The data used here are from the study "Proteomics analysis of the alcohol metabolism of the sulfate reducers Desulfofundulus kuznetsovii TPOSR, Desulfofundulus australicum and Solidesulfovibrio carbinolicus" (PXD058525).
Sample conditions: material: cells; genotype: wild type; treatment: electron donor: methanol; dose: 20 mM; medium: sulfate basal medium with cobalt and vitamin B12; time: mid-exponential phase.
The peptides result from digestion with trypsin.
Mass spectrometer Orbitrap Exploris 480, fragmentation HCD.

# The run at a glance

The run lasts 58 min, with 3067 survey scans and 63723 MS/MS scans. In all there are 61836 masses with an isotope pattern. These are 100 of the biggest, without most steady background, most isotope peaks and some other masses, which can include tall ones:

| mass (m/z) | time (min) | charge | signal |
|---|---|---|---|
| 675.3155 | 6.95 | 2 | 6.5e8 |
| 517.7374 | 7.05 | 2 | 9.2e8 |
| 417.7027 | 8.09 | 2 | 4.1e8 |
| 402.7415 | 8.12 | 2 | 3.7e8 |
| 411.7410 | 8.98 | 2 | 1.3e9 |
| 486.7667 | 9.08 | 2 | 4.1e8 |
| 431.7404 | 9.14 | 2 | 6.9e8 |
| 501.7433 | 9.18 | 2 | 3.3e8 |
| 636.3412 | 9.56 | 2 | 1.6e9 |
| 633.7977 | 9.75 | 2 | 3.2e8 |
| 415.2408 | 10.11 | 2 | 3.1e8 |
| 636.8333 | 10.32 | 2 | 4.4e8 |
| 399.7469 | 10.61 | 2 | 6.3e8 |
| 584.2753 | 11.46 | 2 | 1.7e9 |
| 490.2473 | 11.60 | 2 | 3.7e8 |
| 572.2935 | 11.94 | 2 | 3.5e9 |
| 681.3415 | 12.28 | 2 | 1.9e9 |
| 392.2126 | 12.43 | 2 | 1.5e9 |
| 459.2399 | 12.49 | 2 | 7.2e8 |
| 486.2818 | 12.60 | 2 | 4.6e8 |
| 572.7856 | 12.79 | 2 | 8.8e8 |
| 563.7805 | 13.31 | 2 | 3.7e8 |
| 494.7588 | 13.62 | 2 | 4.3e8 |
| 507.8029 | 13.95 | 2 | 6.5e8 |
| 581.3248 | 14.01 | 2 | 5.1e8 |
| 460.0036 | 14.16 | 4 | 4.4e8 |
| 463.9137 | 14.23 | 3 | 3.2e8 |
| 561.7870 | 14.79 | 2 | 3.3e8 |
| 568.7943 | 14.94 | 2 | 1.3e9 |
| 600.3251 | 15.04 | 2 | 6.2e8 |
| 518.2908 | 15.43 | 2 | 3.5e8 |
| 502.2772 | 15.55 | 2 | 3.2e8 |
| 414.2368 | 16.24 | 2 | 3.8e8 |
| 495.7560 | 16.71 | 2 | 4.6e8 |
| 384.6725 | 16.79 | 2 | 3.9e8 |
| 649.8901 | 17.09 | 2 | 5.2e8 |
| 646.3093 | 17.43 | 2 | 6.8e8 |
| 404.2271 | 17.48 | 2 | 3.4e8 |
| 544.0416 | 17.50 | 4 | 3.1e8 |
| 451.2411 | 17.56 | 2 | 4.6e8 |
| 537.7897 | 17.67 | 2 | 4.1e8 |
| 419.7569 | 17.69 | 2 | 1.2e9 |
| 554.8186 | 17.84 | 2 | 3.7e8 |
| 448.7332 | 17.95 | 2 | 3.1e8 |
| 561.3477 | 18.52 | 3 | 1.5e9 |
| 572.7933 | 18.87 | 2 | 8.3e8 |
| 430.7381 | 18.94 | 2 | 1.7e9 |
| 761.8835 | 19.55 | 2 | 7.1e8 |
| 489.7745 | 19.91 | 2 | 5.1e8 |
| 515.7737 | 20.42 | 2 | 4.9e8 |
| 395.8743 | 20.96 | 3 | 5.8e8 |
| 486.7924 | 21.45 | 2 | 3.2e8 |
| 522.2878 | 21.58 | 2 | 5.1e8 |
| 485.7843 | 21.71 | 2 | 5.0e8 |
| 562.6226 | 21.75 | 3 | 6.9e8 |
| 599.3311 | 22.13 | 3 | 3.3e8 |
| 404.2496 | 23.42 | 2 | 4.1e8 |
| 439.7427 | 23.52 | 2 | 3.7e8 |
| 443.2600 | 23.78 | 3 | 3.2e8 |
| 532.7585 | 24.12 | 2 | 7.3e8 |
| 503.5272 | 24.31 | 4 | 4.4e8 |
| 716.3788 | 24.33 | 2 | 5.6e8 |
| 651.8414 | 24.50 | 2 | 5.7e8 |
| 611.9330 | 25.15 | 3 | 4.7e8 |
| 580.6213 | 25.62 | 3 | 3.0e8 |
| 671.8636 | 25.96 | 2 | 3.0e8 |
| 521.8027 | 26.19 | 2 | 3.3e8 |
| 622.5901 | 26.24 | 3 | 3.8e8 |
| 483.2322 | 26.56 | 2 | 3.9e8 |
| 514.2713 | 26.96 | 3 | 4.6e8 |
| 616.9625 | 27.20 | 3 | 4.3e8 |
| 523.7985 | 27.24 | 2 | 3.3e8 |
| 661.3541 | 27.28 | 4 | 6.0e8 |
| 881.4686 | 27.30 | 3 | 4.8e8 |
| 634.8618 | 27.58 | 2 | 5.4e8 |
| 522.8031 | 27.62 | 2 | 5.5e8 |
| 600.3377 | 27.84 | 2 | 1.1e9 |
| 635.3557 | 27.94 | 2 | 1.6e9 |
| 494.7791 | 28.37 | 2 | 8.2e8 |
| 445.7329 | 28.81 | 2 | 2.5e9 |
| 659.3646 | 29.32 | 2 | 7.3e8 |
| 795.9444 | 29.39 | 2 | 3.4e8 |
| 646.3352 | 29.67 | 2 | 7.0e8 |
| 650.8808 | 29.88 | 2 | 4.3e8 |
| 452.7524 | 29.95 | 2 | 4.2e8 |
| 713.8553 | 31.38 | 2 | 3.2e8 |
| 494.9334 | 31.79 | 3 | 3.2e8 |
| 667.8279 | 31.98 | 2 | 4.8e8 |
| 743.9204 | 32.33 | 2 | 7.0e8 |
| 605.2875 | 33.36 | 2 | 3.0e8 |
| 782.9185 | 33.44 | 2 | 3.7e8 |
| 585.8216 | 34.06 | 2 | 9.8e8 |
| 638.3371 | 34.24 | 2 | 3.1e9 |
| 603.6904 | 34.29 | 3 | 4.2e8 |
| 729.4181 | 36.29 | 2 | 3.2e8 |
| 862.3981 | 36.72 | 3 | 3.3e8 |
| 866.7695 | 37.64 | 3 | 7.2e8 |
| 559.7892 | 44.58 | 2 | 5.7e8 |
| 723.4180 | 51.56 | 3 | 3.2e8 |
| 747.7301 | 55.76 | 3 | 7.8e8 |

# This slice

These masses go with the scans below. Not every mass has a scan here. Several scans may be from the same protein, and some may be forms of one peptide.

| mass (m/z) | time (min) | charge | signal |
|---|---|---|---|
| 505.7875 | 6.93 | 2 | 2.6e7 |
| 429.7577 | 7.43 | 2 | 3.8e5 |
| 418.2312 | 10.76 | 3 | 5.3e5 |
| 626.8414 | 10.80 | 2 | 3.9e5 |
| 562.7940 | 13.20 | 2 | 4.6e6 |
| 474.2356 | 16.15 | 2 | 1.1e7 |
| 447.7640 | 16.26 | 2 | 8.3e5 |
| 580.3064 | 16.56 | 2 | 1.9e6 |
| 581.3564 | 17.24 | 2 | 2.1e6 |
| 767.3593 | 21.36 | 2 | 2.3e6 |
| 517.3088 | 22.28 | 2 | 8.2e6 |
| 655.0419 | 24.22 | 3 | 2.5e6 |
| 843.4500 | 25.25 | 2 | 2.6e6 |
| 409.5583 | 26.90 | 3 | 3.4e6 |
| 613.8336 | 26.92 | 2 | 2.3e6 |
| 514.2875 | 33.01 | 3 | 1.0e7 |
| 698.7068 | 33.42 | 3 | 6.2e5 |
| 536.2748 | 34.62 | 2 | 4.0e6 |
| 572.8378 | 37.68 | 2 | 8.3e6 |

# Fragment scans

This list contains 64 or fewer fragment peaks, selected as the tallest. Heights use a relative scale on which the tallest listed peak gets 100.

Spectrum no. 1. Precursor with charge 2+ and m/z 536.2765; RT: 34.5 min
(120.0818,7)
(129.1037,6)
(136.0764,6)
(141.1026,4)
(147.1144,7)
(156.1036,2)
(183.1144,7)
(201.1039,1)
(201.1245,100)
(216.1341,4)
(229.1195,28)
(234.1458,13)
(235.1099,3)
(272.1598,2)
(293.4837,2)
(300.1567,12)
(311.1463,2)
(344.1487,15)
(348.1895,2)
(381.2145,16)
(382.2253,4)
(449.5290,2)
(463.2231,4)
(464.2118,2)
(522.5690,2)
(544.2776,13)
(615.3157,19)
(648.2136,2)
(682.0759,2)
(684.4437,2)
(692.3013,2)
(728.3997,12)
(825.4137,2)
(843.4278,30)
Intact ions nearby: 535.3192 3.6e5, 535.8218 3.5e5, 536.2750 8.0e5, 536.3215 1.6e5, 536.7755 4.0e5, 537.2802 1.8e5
Labelled peaks: 147.1144 (y1 +K), 234.1458 (y2 +S), 381.2145 (y3 +F), 544.2776 (y4 +Y), 615.3157 (y5 +A), 728.3997 (y6 +L), 843.4278 (y7 +D), 229.1195 (b2 +DL), 344.1487 (b3 +D), 129.1037 (y1-H2O), 216.1341 (y2-H2O), 825.4137 (y7-H2O), 201.1245 (a2), 235.1099 (internal AY), 300.1567 (internal DLA), 463.2231 (internal DLAY), 120.0818 (immonium F), 136.0764 (immonium Y)
Suggested sequence: DLDLAYFSK, confident, 99%

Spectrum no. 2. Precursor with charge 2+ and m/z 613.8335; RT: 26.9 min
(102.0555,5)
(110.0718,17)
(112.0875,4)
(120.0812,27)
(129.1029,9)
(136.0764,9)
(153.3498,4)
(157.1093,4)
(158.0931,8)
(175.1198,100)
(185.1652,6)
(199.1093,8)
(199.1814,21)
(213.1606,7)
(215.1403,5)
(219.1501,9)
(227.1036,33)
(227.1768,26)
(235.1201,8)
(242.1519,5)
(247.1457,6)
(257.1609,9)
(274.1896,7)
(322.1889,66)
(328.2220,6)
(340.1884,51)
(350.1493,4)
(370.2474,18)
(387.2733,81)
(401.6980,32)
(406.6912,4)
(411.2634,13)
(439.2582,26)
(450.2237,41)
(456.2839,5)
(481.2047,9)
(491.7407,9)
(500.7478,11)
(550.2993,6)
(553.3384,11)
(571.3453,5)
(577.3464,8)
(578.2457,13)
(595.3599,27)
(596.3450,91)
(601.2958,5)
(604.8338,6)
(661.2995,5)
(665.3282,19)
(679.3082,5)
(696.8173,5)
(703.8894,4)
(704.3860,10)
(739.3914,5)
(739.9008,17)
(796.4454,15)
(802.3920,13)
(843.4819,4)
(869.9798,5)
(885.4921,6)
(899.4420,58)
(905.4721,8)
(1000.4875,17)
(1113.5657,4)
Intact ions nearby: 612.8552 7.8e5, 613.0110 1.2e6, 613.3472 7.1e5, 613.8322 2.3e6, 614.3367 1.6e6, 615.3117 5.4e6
Labelled peaks: 175.1198 (y1 +R), 322.1889 (y2 +F), 550.2993 (y4 +ID), 665.3282 (y5 +D), 802.3920 (y6 +H), 401.6980 (y6 2+), 899.4420 (y7 +P), 450.2237 (y7 2+), 1000.4875 (y8 +T), 500.7478 (y8 2+), 1113.5657 (y9 +L), 227.1768 (b2 +LL), 328.2220 (b3 +T), 905.4721 (b8), 157.1093 (y1-H2O), 158.0931 (y1-NH3), 491.7407 (y8-H2O 2+), 199.1814 (a2), 604.8338 (parent-H2O 2+), 199.1093 (internal TP), 215.1403 (internal LT), 235.1201 (internal PH), 350.1493 (internal PHD), 481.2047 (internal HDID), 110.0718 (immonium H), 112.0875 (immonium R-NH3), 120.0812 (immonium F)
Suggested sequence: LLTPHDIDFR, confident, 99%

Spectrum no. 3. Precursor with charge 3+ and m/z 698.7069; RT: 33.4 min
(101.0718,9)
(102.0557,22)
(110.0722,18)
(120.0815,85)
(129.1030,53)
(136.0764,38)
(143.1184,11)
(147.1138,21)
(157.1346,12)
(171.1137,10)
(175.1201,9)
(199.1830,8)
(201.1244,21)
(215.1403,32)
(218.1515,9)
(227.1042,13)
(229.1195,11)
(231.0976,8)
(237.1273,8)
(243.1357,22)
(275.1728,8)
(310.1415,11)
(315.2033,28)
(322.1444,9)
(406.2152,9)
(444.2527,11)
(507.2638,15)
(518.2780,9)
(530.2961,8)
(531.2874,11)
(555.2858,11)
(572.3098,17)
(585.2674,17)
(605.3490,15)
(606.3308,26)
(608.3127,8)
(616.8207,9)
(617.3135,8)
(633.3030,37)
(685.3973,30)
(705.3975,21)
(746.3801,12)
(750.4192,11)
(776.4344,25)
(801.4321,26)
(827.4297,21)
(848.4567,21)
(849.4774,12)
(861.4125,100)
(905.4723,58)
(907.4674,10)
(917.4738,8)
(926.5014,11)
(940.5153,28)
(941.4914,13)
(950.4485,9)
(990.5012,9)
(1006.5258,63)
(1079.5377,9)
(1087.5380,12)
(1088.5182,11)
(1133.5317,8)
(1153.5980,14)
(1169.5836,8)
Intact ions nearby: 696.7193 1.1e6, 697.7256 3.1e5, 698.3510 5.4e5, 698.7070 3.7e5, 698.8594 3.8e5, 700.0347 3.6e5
Labelled peaks: 147.1138 (y1 +K), 218.1515 (y2 +A), 315.2033 (y3 +P), 444.2527 (y4 +E), 572.3098 (y5 +Q), 685.3973 (y6 +L), 848.4567 (y7 +Y), 905.4723 (y8 +G), 1006.5258 (y9 +T), 1153.5980 (y10 +F), 243.1357 (b2 +LE), 827.4297 (b8), 940.5153 (b9 +L), 129.1030 (y1-H2O), 201.1244 (y2-NH3), 555.2858 (y5-NH3), 917.4738 (y17-NH3 2+), 215.1403 (a2), 143.1184 (internal LG-CO), 171.1137 (internal LG), 227.1042 (internal EP), 322.1444 (internal TGY), 101.0718 (immonium Q), 102.0557 (immonium E), 120.0815 (immonium F), 136.0764 (immonium Y)
Suggested sequence: LEDGKNLGLFTGYLQEPAK as its M+1 isotope, confident, 99%

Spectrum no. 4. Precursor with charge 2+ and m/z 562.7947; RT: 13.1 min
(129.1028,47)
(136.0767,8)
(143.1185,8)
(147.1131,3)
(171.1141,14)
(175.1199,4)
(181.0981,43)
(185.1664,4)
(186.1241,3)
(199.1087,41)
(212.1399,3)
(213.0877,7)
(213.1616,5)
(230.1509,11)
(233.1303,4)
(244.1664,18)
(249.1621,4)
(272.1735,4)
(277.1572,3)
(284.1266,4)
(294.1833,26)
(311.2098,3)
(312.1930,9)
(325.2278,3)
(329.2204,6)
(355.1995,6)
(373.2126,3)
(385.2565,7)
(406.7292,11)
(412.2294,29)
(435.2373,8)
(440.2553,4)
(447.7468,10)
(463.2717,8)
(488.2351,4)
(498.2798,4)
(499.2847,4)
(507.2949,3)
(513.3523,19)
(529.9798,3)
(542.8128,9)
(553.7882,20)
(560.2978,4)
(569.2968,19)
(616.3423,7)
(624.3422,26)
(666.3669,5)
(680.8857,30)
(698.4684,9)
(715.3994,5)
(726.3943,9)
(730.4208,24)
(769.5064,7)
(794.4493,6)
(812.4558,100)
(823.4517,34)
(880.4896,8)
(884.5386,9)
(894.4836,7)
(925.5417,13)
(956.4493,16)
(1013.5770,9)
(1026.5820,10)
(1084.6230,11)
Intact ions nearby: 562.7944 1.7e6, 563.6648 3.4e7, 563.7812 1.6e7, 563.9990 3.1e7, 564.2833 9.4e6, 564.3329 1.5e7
Labelled peaks: 175.1199 (y1 +R), 272.1735 (y2 +P), 435.2373 (y3 +Y), 726.3943 (y5 +YK), 823.4517 (y6 +P), 412.2294 (y6 2+), 894.4836 (y7 +A), 447.7468 (y7 2+), 213.0877 (b2-H2O), 284.1266 (b3-H2O), 553.7882 (parent-H2O 2+), 136.0767 (immonium Y)
Suggested sequence: ETAPYKYPR, confident, 99%
Apparently also in the isolation window: PTIPVKDEPK, charge 2, m/z 562.33; its peaks: 147.1131 (y1), 199.1087 (b2), 244.1664 (y2), 312.1930 (b3), 373.2126 (y3), 488.2351 (y4), 715.3994 (y6), 812.4558 (y7), 925.5417 (y8), 1026.5820 (y9)

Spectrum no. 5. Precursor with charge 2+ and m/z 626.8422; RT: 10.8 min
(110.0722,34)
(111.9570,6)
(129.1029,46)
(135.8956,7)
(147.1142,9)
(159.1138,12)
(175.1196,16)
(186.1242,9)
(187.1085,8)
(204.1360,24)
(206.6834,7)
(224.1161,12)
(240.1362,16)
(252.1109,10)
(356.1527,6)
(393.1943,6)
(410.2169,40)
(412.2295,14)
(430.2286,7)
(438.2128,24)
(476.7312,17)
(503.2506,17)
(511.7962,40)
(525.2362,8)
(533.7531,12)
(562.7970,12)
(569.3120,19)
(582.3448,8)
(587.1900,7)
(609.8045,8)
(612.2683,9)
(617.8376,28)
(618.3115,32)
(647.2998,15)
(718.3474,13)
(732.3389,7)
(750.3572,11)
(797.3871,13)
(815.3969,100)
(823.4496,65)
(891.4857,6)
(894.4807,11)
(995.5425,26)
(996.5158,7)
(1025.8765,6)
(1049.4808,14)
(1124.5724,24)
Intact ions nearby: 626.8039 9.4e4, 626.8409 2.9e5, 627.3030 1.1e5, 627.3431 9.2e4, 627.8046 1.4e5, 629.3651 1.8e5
Compared with scan 4, the neutral mass is about 128.10 Da heavier. Recurring here: scan 4's y1, y6, y6 2+ and y7.
Labelled peaks: 175.1196 (y1 +R), 823.4496 (y6), 412.2295 (y6 2+), 894.4807 (y7 +A), 995.5425 (y8 +T), 1124.5724 (y9 +E), 562.7970 (y9 2+), 430.2286 (b4), 240.1362 (b2-H2O), 617.8376 (parent-H2O 2+)
Suggested sequence: KETAPYKYPR, confident, 99%

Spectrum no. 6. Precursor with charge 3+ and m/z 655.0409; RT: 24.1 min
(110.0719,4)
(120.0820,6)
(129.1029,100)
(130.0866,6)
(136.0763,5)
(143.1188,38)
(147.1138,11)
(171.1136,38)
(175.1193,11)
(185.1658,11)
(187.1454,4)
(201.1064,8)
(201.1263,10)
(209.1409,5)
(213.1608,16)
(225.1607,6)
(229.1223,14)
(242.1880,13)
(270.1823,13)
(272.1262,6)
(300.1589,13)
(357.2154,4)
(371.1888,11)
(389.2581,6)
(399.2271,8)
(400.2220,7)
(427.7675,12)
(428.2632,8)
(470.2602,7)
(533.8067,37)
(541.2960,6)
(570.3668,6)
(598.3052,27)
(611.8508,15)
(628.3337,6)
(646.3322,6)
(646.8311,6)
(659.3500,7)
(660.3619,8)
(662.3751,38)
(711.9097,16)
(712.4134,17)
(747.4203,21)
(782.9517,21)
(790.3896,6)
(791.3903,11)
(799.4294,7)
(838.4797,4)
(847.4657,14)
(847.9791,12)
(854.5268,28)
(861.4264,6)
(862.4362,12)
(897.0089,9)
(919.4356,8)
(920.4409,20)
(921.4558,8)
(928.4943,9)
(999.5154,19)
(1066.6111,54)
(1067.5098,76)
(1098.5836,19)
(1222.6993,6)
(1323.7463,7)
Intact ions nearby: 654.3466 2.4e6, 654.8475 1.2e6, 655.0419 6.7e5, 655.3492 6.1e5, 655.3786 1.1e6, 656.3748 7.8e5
Labelled peaks: 147.1138 (y1 +K), 854.5268 (y8), 427.7675 (y8 2+), 1066.6111 (y10 +PD), 533.8067 (y10 2+), 1222.6993 (y12 +GV), 611.8508 (y12 2+), 1323.7463 (y13 +T), 662.3751 (y13 2+), 711.9097 (y14 2+ +V), 747.4203 (y15 2+ +A), 782.9517 (y16 2+ +A), 847.4657 (y17 2+ +E), 897.0089 (y18 2+ +V), 171.1136 (b2 +AV), 270.1823 (b3 +V), 399.2271 (b4 +E), 470.2602 (b5 +A), 541.2960 (b6 +A), 129.1029 (y1-H2O), 130.0866 (y1-NH3), 143.1188 (a2), 242.1880 (a3), 201.1263 (internal VT), 272.1262 (internal EAA), 300.1589 (internal VEA), 357.2154 (internal VTGV), 712.4134 (y14 2+ iso1)
Suggested sequence: AVVEAAVTGVPDPVRGQAVK, confident, 99%
Apparently also in the isolation window: IKFEMEQNLR, charge 2, m/z 654.35; its peaks: 175.1193 (y1), 389.2581 (b3), 659.3500 (y5), 790.3896 (y6), 919.4356 (y7)

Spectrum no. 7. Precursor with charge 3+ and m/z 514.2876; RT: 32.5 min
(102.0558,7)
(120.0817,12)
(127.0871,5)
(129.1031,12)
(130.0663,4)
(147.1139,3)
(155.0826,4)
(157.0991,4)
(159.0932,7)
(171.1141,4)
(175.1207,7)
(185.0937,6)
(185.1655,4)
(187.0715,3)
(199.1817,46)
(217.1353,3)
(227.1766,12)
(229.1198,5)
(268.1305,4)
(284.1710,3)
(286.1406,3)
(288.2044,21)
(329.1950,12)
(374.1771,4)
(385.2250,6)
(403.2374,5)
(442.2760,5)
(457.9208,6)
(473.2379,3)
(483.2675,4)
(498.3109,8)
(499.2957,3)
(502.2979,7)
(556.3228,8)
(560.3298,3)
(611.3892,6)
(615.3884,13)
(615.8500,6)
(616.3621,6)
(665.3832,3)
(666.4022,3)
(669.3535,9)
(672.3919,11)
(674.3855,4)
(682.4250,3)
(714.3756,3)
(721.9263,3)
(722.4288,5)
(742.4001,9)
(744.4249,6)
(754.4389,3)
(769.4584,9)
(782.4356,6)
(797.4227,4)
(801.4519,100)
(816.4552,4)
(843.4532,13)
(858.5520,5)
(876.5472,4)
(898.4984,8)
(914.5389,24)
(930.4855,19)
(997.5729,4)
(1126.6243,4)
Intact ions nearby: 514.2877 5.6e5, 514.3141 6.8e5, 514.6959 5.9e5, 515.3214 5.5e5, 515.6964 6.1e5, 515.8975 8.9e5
Labelled peaks: 147.1139 (y1 +K), 284.1710 (y2 +H), 385.2250 (y3 +T), 498.3109 (y4 +I), 611.3892 (y5 +L), 682.4250 (y6 +A), 769.4584 (y7 +S), 898.4984 (y8 +E), 997.5729 (y9 +V), 499.2957 (y9 2+), 1126.6243 (y10 +E), 714.3756 (y13 2+ +GPF), 171.1141 (b2 +IG), 129.1031 (y1-H2O), 102.0558 (immonium E), 120.0817 (immonium F)
Suggested sequence: IGPFEVESALITHK, fairly confident, 90%
Apparently also in the isolation window: ILGELVDLR, charge 2, m/z 514.31; its peaks: 175.1207 (y1), 227.1766 (b2), 288.2044 (y2), 502.2979 (y4), 615.3884 (y5), 744.4249 (y6), 801.4519 (y7), 914.5389 (y8)

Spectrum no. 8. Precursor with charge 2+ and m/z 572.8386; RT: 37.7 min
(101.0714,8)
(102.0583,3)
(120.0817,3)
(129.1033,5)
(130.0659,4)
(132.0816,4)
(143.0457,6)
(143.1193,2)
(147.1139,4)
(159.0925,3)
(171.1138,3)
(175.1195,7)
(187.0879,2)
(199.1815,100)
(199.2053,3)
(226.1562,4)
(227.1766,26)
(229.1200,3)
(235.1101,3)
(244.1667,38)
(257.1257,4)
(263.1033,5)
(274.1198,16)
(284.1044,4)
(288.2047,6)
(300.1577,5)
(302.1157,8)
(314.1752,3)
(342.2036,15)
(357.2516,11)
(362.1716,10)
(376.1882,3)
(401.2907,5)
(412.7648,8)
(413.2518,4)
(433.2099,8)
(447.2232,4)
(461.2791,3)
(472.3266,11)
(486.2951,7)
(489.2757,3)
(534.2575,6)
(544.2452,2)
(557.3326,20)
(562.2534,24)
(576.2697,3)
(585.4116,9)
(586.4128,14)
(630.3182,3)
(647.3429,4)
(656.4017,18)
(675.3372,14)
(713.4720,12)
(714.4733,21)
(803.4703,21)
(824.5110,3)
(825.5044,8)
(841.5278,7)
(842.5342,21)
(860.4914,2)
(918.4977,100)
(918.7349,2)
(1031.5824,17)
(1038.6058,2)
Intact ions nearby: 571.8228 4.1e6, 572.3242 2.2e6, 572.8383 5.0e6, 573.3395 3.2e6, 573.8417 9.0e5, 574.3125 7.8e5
Labelled peaks: 147.1139 (y1 +K), 244.1667 (y2 +P), 357.2516 (y3 +L), 486.2951 (y4 +E), 557.3326 (y5 +A), 656.4017 (y6 +V), 803.4703 (y7 +F), 918.4977 (y8 +D), 1031.5824 (y9 +I), 227.1766 (b2 +II), 342.2036 (b3 +D), 489.2757 (b4 +F), 129.1033 (y1-H2O), 226.1562 (y2-H2O), 199.1815 (a2), 461.2791 (a4), 143.1193 (internal VA-CO), 171.1138 (internal VA), 229.1200 (internal ID), 235.1101 (internal DF-CO), 263.1033 (internal DF), 300.1577 (internal VAE), 314.1752 (internal AEL), 362.1716 (internal DFV), 376.1882 (internal IDF), 433.2099 (internal DFVA), 447.2232 (internal FVAE), 120.0817 (immonium F)
Suggested sequence: IIDFVAELPK, confident, 99%
Apparently also in the isolation window: DWQQLAILR, charge 2, m/z 571.82; its peaks: 175.1195 (y1), 288.2047 (y2), 302.1157 (b2), 401.2907 (y3), 472.3266 (y4), 585.4116 (y5), 713.4720 (y6), 841.5278 (y7)

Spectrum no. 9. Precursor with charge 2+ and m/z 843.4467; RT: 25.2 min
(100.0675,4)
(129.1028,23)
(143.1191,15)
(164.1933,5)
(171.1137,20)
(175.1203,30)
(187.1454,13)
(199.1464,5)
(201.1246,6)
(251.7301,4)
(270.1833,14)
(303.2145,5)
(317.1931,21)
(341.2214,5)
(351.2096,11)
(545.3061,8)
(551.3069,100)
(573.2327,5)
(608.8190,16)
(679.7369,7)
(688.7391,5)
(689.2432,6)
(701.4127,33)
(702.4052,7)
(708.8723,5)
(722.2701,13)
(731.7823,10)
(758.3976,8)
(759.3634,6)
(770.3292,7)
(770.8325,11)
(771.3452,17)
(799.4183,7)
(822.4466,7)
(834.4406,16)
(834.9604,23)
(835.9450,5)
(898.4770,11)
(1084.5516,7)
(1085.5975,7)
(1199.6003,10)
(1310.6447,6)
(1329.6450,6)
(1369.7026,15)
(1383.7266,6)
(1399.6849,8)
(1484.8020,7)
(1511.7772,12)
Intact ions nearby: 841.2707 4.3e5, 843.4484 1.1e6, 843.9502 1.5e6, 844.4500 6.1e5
Labelled peaks: 175.1203 (y1 +R), 317.1931 (y3 +AA), 545.3061 (y5 +VE), 701.4127 (y6 +R), 551.3069 (y10 2+), 608.8190 (y11 2+ +D), 708.8723 (y13 2+ +AE), 758.3976 (y14 2+ +V), 171.1137 (b2 +AV), 270.1833 (b3 +V), 341.2214 (b4 +A), 1369.7026 (b13), 1511.7772 (b15 +AA), 799.4183 (y7-NH3), 898.4770 (y8-NH3), 1199.6003 (y11-NH3), 1399.6849 (y13-NH3), 143.1191 (a2), 834.4406 (parent-H2O 2+), 199.1464 (internal VV)
Suggested sequence: AVVAEDSVVDRVEAAR, confident, 99%

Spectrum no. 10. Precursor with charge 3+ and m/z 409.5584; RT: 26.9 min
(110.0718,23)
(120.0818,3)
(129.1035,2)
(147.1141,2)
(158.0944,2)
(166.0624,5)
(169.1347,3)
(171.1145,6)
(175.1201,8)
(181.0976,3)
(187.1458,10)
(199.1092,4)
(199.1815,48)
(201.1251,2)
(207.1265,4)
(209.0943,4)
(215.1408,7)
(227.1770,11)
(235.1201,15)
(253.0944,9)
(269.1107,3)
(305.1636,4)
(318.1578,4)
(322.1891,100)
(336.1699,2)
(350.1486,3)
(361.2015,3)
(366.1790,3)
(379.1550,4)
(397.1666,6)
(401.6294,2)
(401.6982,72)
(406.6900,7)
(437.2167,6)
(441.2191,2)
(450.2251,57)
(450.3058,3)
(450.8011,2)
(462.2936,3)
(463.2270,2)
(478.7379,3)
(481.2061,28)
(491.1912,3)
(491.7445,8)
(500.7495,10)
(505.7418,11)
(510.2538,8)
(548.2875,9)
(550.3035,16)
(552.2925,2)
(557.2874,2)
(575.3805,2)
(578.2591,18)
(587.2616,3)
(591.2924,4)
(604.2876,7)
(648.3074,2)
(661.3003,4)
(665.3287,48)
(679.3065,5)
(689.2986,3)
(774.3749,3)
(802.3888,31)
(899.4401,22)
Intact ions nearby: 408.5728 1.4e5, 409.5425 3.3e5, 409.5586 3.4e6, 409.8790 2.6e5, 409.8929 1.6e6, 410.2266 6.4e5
Same neutral mass as scan 2, at another charge and at about the same time. Shared peaks include that scan's y2, y4, y5, y6, y6 2+, y7, y7 2+ and y8 2+.
Labelled peaks: 175.1201 (y1 +R), 322.1891 (y2 +F), 437.2167 (y3 +D), 550.3035 (y4 +I), 665.3287 (y5 +D), 802.3888 (y6 +H), 401.6982 (y6 2+), 899.4401 (y7 +P), 450.2251 (y7 2+), 500.7495 (y8 2+ +T), 557.2874 (y9 2+ +L), 227.1770 (b2 +LL), 158.0944 (y1-NH3), 305.1636 (y2-NH3), 648.3074 (y5-NH3), 441.2191 (y7-H2O 2+), 491.7445 (y8-H2O 2+), 548.2875 (y9-H2O 2+), 199.1815 (a2), 171.1145 (internal TP-CO), 181.0976 (internal TP-H2O), 187.1458 (internal LT-CO), 199.1092 (internal TP), 207.1265 (internal PH-CO), 215.1408 (internal LT), 235.1201 (internal PH), 253.0944 (internal HD), 318.1578 (internal TPH-H2O), 336.1699 (internal TPH), 350.1486 (internal PHD), 366.1790 (internal HDI), 481.2061 (internal HDID), 578.2591 (internal PHDID), 110.0718 (immonium H), 120.0818 (immonium F)
Suggested sequence: LLTPHDIDFR, confident, 99%

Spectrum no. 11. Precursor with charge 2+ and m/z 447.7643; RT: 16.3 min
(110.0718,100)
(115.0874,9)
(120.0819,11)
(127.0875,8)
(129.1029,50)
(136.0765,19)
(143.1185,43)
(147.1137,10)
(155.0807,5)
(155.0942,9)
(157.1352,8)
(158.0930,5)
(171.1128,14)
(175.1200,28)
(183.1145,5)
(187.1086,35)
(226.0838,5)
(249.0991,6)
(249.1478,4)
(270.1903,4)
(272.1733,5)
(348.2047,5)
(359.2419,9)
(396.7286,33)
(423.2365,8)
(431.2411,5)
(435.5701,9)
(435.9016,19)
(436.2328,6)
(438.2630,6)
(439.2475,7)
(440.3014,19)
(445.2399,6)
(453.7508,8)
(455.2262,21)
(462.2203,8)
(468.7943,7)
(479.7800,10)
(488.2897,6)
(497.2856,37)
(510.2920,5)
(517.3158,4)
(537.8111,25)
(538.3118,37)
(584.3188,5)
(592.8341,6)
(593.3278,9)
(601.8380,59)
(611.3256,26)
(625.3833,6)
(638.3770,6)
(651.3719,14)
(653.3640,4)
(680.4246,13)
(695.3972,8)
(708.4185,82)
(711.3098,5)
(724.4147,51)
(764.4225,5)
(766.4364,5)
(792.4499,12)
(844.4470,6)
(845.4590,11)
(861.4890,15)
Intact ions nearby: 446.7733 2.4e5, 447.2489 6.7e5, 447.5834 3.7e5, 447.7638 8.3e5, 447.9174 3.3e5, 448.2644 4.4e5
Labelled peaks: 187.1086 (y2 +PA), 455.2262 (y6), 611.3256 (y7 +R), 724.4147 (y8 +I), 171.1128 (b2 +GL), 440.3014 (b4 +IR), 708.4185 (b8), 143.1185 (a2), 680.4246 (a8), 439.2475 (parent-NH3 2+)
Suggested sequence: GLIRPGGGPA, fairly confident, 90%

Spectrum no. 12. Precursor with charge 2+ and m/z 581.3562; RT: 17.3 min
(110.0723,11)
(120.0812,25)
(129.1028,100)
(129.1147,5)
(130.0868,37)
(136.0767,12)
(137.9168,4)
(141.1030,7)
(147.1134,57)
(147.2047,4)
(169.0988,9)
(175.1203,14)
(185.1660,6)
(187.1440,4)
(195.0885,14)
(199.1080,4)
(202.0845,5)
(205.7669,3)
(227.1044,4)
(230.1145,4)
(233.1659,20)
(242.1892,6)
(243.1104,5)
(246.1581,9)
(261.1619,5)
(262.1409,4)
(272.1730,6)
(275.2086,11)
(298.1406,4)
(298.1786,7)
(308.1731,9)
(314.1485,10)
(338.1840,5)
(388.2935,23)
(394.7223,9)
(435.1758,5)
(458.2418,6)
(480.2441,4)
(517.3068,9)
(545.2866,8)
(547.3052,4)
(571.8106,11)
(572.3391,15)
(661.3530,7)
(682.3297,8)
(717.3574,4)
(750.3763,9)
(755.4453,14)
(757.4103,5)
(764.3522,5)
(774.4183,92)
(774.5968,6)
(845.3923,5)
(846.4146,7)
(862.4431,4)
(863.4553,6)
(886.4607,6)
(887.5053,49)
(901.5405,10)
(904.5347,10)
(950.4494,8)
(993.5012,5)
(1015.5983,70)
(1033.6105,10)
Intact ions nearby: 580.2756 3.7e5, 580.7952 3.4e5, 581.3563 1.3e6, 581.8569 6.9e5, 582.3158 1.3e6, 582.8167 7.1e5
Labelled peaks: 147.1134 (y1 +K), 275.2086 (y2 +K), 388.2935 (y3 +L), 261.1619 (b2 +FL), 774.4183 (b6), 887.5053 (b7 +L), 1015.5983 (b8 +K), 129.1028 (y1-H2O), 130.0868 (y1-NH3), 308.1731 (y5-NH3 2+), 233.1659 (a2), 242.1892 (internal LK), 120.0812 (immonium F), 129.1147 (immonium R)
Suggested sequence: FLIREDLKK, tentative, 50%; else anything else, tentative, 50%

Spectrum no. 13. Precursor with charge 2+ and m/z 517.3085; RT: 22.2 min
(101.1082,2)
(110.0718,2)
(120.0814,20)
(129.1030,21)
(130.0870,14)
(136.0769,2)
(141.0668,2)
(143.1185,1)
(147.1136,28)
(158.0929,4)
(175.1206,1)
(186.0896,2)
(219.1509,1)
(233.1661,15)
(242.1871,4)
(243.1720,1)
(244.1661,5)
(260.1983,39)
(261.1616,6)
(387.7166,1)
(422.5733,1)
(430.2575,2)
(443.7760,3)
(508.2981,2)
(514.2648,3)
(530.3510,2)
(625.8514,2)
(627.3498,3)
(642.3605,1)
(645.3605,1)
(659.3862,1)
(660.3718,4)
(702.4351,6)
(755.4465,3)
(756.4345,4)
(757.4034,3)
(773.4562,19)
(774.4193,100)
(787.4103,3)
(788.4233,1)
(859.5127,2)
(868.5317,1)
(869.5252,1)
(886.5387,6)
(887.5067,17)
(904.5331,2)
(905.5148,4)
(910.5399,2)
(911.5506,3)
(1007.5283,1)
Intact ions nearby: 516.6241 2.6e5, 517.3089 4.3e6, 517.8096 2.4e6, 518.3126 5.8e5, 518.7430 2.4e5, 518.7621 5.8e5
Labelled peaks: 147.1136 (y1 +K), 260.1983 (y2 +L), 660.3718 (y5 +RED), 773.4562 (y6 +I), 886.5387 (y7 +L), 443.7760 (y7 2+), 261.1616 (b2 +FL), 530.3510 (b4 +IR), 659.3862 (b5 +E), 774.4193 (b6 +D), 387.7166 (b6 2+), 887.5067 (b7 +L), 129.1030 (y1-H2O), 130.0870 (y1-NH3), 242.1871 (y2-H2O), 243.1720 (y2-NH3), 755.4465 (y6-H2O), 756.4345 (y6-NH3), 868.5317 (y7-H2O), 869.5252 (y7-NH3), 642.3605 (b5-NH3), 233.1661 (a2), 859.5127 (a7), 508.2981 (parent-H2O 2+), 514.2648 (internal IRED), 101.1082 (immonium K), 120.0814 (immonium F)
Suggested sequence: FLIREDLK, confident, 99%

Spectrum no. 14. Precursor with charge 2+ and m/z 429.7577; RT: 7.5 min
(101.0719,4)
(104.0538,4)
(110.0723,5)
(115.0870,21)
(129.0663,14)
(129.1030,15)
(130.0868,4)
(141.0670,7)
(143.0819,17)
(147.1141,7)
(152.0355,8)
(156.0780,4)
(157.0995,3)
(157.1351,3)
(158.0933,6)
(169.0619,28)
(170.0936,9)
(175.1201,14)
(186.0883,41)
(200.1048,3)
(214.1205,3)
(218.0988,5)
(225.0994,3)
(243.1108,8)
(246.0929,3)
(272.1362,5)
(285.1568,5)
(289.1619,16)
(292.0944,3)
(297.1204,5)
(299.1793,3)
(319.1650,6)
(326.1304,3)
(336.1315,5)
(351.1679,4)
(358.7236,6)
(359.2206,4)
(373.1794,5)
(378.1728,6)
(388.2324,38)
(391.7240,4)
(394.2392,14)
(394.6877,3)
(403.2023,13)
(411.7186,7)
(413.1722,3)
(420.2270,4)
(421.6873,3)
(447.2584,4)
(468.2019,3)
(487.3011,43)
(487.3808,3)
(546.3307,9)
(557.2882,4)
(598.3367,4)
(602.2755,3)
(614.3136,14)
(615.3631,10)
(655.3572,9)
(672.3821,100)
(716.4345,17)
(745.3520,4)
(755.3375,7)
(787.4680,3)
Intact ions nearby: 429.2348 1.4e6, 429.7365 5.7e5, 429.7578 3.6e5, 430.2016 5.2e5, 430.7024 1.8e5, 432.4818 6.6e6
Labelled peaks: 147.1141 (y1 +K), 319.1650 (y3 +GD), 447.2584 (y4 +K), 546.3307 (y5 +V), 716.4345 (y7 +GL), 358.7236 (y7 2+), 787.4680 (y8 +A), 394.2392 (y8 2+), 143.0819 (b2 +AA), 200.1048 (b3 +G), 129.1030 (y1-H2O), 130.0868 (y1-NH3), 115.0870 (a2)
Suggested sequence: AAGLVKGDK, confident, 99%

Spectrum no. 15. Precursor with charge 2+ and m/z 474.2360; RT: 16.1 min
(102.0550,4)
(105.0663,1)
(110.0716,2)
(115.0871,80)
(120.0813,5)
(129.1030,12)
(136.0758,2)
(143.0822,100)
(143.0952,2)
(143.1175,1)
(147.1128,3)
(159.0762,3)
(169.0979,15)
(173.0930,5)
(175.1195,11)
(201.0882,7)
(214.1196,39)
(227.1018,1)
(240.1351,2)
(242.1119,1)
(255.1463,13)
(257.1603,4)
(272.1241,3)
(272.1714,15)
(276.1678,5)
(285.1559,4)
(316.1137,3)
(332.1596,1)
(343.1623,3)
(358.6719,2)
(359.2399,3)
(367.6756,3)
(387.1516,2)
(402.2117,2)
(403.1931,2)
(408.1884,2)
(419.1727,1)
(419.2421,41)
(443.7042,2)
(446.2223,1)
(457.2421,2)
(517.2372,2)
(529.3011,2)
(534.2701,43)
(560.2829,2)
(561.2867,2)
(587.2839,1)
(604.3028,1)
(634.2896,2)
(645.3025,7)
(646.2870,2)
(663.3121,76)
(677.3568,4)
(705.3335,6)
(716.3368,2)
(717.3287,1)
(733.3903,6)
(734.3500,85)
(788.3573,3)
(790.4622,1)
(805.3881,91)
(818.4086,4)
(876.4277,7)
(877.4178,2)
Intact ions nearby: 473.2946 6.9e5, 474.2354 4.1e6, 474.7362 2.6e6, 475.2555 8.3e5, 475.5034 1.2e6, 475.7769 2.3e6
Labelled peaks: 175.1195 (y1 +R), 272.1714 (y2 +P), 419.2421 (y3 +F), 534.2701 (y4 +D), 663.3121 (y5 +E), 332.1596 (y5 2+), 734.3500 (y6 +A), 367.6756 (y6 2+), 805.3881 (y7 +A), 403.1931 (y7 2+), 876.4277 (y8 +A), 143.0822 (b2 +AA), 214.1196 (b3 +A), 285.1559 (b4 +A), 255.1463 (y2-NH3), 402.2117 (y3-NH3), 517.2372 (y4-NH3), 645.3025 (y5-H2O), 646.2870 (y5-NH3), 716.3368 (y6-H2O), 717.3287 (y6-NH3), 358.6719 (y6-H2O 2+), 788.3573 (y7-NH3), 115.0871 (a2), 257.1603 (a4), 173.0930 (internal AE-CO), 201.0882 (internal AE), 272.1241 (internal AAE), 316.1137 (internal AED), 343.1623 (internal AAAE), 387.1516 (internal AAED), 102.0550 (immonium E), 120.0813 (immonium F)
Suggested sequence: AAAAEDFPR, confident, 99%

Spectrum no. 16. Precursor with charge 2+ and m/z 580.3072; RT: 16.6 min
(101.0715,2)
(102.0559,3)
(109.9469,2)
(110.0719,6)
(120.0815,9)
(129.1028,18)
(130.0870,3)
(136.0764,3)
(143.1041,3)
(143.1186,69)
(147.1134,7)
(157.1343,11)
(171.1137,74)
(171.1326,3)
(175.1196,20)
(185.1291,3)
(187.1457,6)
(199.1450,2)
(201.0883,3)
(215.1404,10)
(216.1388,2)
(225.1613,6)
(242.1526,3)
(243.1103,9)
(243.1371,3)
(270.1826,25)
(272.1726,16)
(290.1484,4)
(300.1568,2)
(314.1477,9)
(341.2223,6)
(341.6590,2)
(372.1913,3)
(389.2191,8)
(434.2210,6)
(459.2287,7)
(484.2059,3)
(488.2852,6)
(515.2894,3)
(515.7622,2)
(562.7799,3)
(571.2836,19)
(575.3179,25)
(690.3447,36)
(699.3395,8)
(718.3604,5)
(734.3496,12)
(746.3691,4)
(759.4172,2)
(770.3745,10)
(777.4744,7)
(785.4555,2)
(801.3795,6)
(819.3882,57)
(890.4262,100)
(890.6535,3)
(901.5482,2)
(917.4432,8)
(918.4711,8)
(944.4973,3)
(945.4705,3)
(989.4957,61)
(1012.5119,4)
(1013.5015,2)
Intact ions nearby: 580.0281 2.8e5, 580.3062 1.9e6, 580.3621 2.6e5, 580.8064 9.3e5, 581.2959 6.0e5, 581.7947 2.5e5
Against scan 9, the neutral mass is about 526.28 Da lighter. Shared peaks include scan 9's b2, b3, b4 and y1.
Labelled peaks: 175.1196 (y1 +R), 290.1484 (y2 +D), 389.2191 (y3 +V), 488.2852 (y4 +V), 575.3179 (y5 +S), 690.3447 (y6 +D), 819.3882 (y7 +E), 890.4262 (y8 +A), 989.4957 (y9 +V), 171.1137 (b2 +AV), 270.1826 (b3 +V), 341.2223 (b4 +A), 372.1913 (y3-NH3), 801.3795 (y7-H2O), 143.1186 (a2), 199.1450 (internal VV), 201.0883 (internal AE), 300.1568 (internal VAE), 102.0559 (immonium E)
Suggested sequence: AVVAEDSVVDR, confident, 99%

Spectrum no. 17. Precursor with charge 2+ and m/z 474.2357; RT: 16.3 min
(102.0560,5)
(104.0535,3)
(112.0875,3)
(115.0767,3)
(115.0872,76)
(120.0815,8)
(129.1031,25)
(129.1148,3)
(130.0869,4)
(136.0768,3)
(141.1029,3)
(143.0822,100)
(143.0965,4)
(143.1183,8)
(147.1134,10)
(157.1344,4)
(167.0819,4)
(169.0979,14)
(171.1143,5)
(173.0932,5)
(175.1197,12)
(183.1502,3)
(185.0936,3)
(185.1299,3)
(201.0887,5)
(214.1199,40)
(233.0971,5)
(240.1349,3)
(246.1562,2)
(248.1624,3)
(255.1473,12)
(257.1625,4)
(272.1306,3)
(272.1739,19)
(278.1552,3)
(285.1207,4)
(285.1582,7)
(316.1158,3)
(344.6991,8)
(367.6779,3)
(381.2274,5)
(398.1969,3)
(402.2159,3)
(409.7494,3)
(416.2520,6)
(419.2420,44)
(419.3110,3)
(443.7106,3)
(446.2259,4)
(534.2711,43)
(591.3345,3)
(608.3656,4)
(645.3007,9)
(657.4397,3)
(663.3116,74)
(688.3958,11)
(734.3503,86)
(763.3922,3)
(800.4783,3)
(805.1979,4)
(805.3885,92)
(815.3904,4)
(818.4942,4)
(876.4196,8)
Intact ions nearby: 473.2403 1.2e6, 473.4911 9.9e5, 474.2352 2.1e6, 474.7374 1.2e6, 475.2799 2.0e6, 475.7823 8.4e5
Same precursor as scan 15 and at about the same time. Recurring here: that scan's y2, y3, y4, y5, y6, y6 2+, y7 and y8.
Labelled peaks: 175.1197 (y1 +R), 272.1739 (y2 +P), 419.2420 (y3 +F), 534.2711 (y4 +D), 663.3116 (y5 +E), 734.3503 (y6 +A), 367.6779 (y6 2+), 805.3885 (y7 +A), 876.4196 (y8 +A), 143.0822 (b2 +AA), 214.1199 (b3 +A), 285.1582 (b4 +A), 255.1473 (y2-NH3), 402.2159 (y3-NH3), 645.3007 (y5-H2O), 115.0872 (a2), 257.1625 (a4), 173.0932 (internal AE-CO), 201.0887 (internal AE), 316.1158 (internal AED), 102.0560 (immonium E), 112.0875 (immonium R-NH3), 120.0815 (immonium F), 129.1148 (immonium R)
Suggested sequence: AAAAEDFPR, confident, 99%

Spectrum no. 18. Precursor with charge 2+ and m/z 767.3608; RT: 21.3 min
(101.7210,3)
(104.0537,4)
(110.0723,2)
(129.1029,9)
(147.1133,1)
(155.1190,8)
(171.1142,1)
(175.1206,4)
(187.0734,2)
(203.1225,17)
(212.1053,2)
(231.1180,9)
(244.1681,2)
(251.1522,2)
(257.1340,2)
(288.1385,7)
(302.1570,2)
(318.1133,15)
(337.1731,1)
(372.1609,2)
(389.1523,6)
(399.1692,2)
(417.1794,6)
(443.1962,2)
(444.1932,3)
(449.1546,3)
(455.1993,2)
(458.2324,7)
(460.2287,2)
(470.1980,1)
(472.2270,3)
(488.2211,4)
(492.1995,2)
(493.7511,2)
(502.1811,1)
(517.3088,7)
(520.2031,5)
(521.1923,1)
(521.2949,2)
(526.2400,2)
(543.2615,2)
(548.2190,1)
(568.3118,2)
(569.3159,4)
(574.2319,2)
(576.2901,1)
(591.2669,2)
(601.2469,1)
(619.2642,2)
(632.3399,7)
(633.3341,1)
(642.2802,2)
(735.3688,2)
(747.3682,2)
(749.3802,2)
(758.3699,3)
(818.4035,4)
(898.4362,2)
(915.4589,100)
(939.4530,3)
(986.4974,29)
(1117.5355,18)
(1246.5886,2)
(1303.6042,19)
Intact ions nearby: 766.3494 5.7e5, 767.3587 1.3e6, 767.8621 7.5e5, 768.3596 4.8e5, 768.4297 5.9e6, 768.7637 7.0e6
Labelled peaks: 175.1206 (y1 +R), 517.3088 (y5), 632.3399 (y6 +D), 747.3682 (y7 +D), 818.4035 (y8 +A), 915.4589 (y9 +P), 458.2324 (y9 2+), 986.4974 (y10 +A), 493.7511 (y10 2+), 1117.5355 (y11 +M), 1246.5886 (y12 +E), 1303.6042 (y13 +G), 231.1180 (b2 +VM), 288.1385 (b3 +G), 417.1794 (b4 +E), 548.2190 (b5 +M), 619.2642 (b6 +A), 898.4362 (y9-NH3), 399.1692 (b4-H2O), 601.2469 (b6-H2O), 203.1225 (a2), 591.2669 (a6), 171.1142 (internal AV), 187.0734 (internal GE), 318.1133 (internal MGE), 389.1523 (internal GEMA), 449.1546 (internal MGEM), 104.0537 (immonium M)
Suggested sequence: VMGEMAPADDATAVR, confident, 99%

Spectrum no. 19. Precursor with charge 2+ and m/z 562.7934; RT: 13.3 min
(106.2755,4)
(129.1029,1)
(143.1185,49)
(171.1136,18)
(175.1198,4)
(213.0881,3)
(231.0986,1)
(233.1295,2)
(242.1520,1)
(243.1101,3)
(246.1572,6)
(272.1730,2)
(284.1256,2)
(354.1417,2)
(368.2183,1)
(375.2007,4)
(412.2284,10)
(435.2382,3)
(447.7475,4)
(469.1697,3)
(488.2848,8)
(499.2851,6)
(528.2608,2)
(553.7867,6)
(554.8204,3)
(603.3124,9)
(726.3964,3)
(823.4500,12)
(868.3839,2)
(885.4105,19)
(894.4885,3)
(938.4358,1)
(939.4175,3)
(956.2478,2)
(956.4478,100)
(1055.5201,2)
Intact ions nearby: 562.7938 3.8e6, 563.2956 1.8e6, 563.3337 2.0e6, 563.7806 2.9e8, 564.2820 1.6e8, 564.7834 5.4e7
The same precursor as scan 4 and at about the same time. Shared peaks include scan 4's y1, y2, y3, y5, y6, y6 2+, y7 and y7 2+.
Labelled peaks: 175.1198 (y1 +R), 272.1730 (y2 +P), 435.2382 (y3 +Y), 726.3964 (y5 +YK), 823.4500 (y6 +P), 412.2284 (y6 2+), 894.4885 (y7 +A), 447.7475 (y7 2+), 231.0986 (b2 +ET), 213.0881 (b2-H2O), 284.1256 (b3-H2O), 553.7867 (parent-H2O 2+)
Suggested sequence: ETAPYKYPR, confident, 99%

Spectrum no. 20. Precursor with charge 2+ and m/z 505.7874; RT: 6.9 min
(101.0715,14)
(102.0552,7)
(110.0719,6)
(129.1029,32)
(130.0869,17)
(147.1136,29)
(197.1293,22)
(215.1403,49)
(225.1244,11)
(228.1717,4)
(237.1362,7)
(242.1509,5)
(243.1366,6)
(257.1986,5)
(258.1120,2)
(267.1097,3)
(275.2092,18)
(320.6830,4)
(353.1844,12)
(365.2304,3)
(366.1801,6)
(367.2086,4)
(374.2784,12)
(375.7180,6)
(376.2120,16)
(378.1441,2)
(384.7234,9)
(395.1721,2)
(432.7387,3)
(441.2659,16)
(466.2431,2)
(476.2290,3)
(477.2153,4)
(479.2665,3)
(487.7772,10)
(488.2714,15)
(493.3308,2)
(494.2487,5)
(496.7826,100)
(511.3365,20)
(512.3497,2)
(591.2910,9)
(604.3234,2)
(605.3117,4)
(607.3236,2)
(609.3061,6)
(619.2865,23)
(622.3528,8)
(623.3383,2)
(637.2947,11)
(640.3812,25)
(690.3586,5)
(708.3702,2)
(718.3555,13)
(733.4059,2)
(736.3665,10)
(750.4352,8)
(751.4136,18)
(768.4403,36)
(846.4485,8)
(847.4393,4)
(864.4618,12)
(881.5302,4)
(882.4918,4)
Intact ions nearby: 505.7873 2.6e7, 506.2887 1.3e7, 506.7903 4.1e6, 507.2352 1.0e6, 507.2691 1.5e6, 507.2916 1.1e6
Labelled peaks: 147.1136 (y1 +K), 275.2092 (y2 +K), 374.2784 (y3 +V), 511.3365 (y4 +H), 640.3812 (y5 +E), 768.4403 (y6 +Q), 384.7234 (y6 2+), 881.5302 (y7 +L), 441.2659 (y7 2+), 243.1366 (b2 +EL), 637.2947 (b5 +QEH), 736.3665 (b6 +V), 864.4618 (b7 +K), 432.7387 (b7 2+), 129.1029 (y1-H2O), 130.0869 (y1-NH3), 257.1986 (y2-H2O), 493.3308 (y4-H2O), 750.4352 (y6-H2O), 751.4136 (y6-NH3), 375.7180 (y6-H2O 2+), 376.2120 (y6-NH3 2+), 225.1244 (b2-H2O), 353.1844 (b3-H2O), 619.2865 (b5-H2O), 718.3555 (b6-H2O), 846.4485 (b7-H2O), 847.4393 (b7-NH3), 102.0552 (a1), 215.1403 (a2), 609.3061 (a5), 708.3702 (a6), 496.7826 (parent-H2O 2+), 228.1717 (internal VK), 237.1362 (internal HV), 242.1509 (internal LQ), 258.1120 (internal QE), 267.1097 (internal EH), 365.2304 (internal HVK), 366.1801 (internal EHV), 395.1721 (internal QEH), 101.0715 (immonium Q), 110.0719 (immonium H)
Suggested sequence: ELQEHVKK, confident, 99%

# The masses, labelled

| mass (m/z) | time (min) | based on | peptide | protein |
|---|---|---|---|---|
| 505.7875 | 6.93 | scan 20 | ELQEHVKK | Acyl-CoA synthetase (A0A4P6HLD0) |
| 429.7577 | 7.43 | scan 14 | AAGLVKGDK | Acyl-CoA synthetase (A0A4P6HLD0) |
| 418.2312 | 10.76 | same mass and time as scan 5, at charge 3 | KETAPYKYPR | Acyl-CoA synthetase (A0A4P6HLD0) |
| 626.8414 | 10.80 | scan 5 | KETAPYKYPR | Acyl-CoA synthetase (A0A4P6HLD0) |
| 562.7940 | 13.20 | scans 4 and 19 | ETAPYKYPR | Acyl-CoA synthetase (A0A4P6HLD0) |
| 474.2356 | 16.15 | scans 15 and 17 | AAAAEDFPR | Acyl-CoA synthetase (A0A4P6HLD0) |
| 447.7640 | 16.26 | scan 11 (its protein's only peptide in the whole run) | GLIRPGGGPA | Glycosyltransferase (A0A4P6I275) (rests on one peptide) |
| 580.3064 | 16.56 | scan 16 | AVVAEDSVVDR | Acyl-CoA synthetase (A0A4P6HLD0) |
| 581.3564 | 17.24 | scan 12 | FLIREDLKK (uncertain) | Acyl-CoA synthetase (A0A4P6HLD0), if the peptide is right |
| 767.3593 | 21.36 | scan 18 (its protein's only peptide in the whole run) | VMGEMAPADDATAVR | BAX inhibitor (BI)-1/YccA family protein (A0A4P6HUT6) (rests on one peptide) |
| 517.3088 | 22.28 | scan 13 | FLIREDLK | Acyl-CoA synthetase (A0A4P6HLD0) |
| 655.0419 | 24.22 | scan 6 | AVVEAAVTGVPDPVRGQAVK | Acyl-CoA synthetase (A0A4P6HLD0) |
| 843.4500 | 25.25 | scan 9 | AVVAEDSVVDRVEAAR | Acyl-CoA synthetase (A0A4P6HLD0) |
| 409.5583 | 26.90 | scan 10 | LLTPHDIDFR | Acyl-CoA synthetase (A0A4P6HLD0) |
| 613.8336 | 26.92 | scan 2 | LLTPHDIDFR | Acyl-CoA synthetase (A0A4P6HLD0) |
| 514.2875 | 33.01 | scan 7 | IGPFEVESALITHK | Acyl-CoA synthetase (A0A4P6HLD0) |
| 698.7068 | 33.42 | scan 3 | LEDGKNLGLFTGYLQEPAK as its M+1 isotope | Acyl-CoA synthetase (A0A4P6HLD0) |
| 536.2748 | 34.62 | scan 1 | DLDLAYFSK | Acyl-CoA synthetase (A0A4P6HLD0) |
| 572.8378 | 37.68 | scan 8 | IIDFVAELPK | Acyl-CoA synthetase (A0A4P6HLD0) |

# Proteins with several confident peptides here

- Scans 1, 2, 3, 4, 5, 6, 7, 8, 9, 10, 13, 14, 15, 16, 17, 19 and 20: 14 peptides of Acyl-CoA synthetase (C3Y92_09050, A0A4P6HLD0, Solidesulfovibrio carbinolicus). These scans cover residues 57-65, 76-84, 115-124, 132-147, 176-184, 297-304, 394-412, 453-486 and 504-530 of its 550 residues. Scan 12 may belong here too.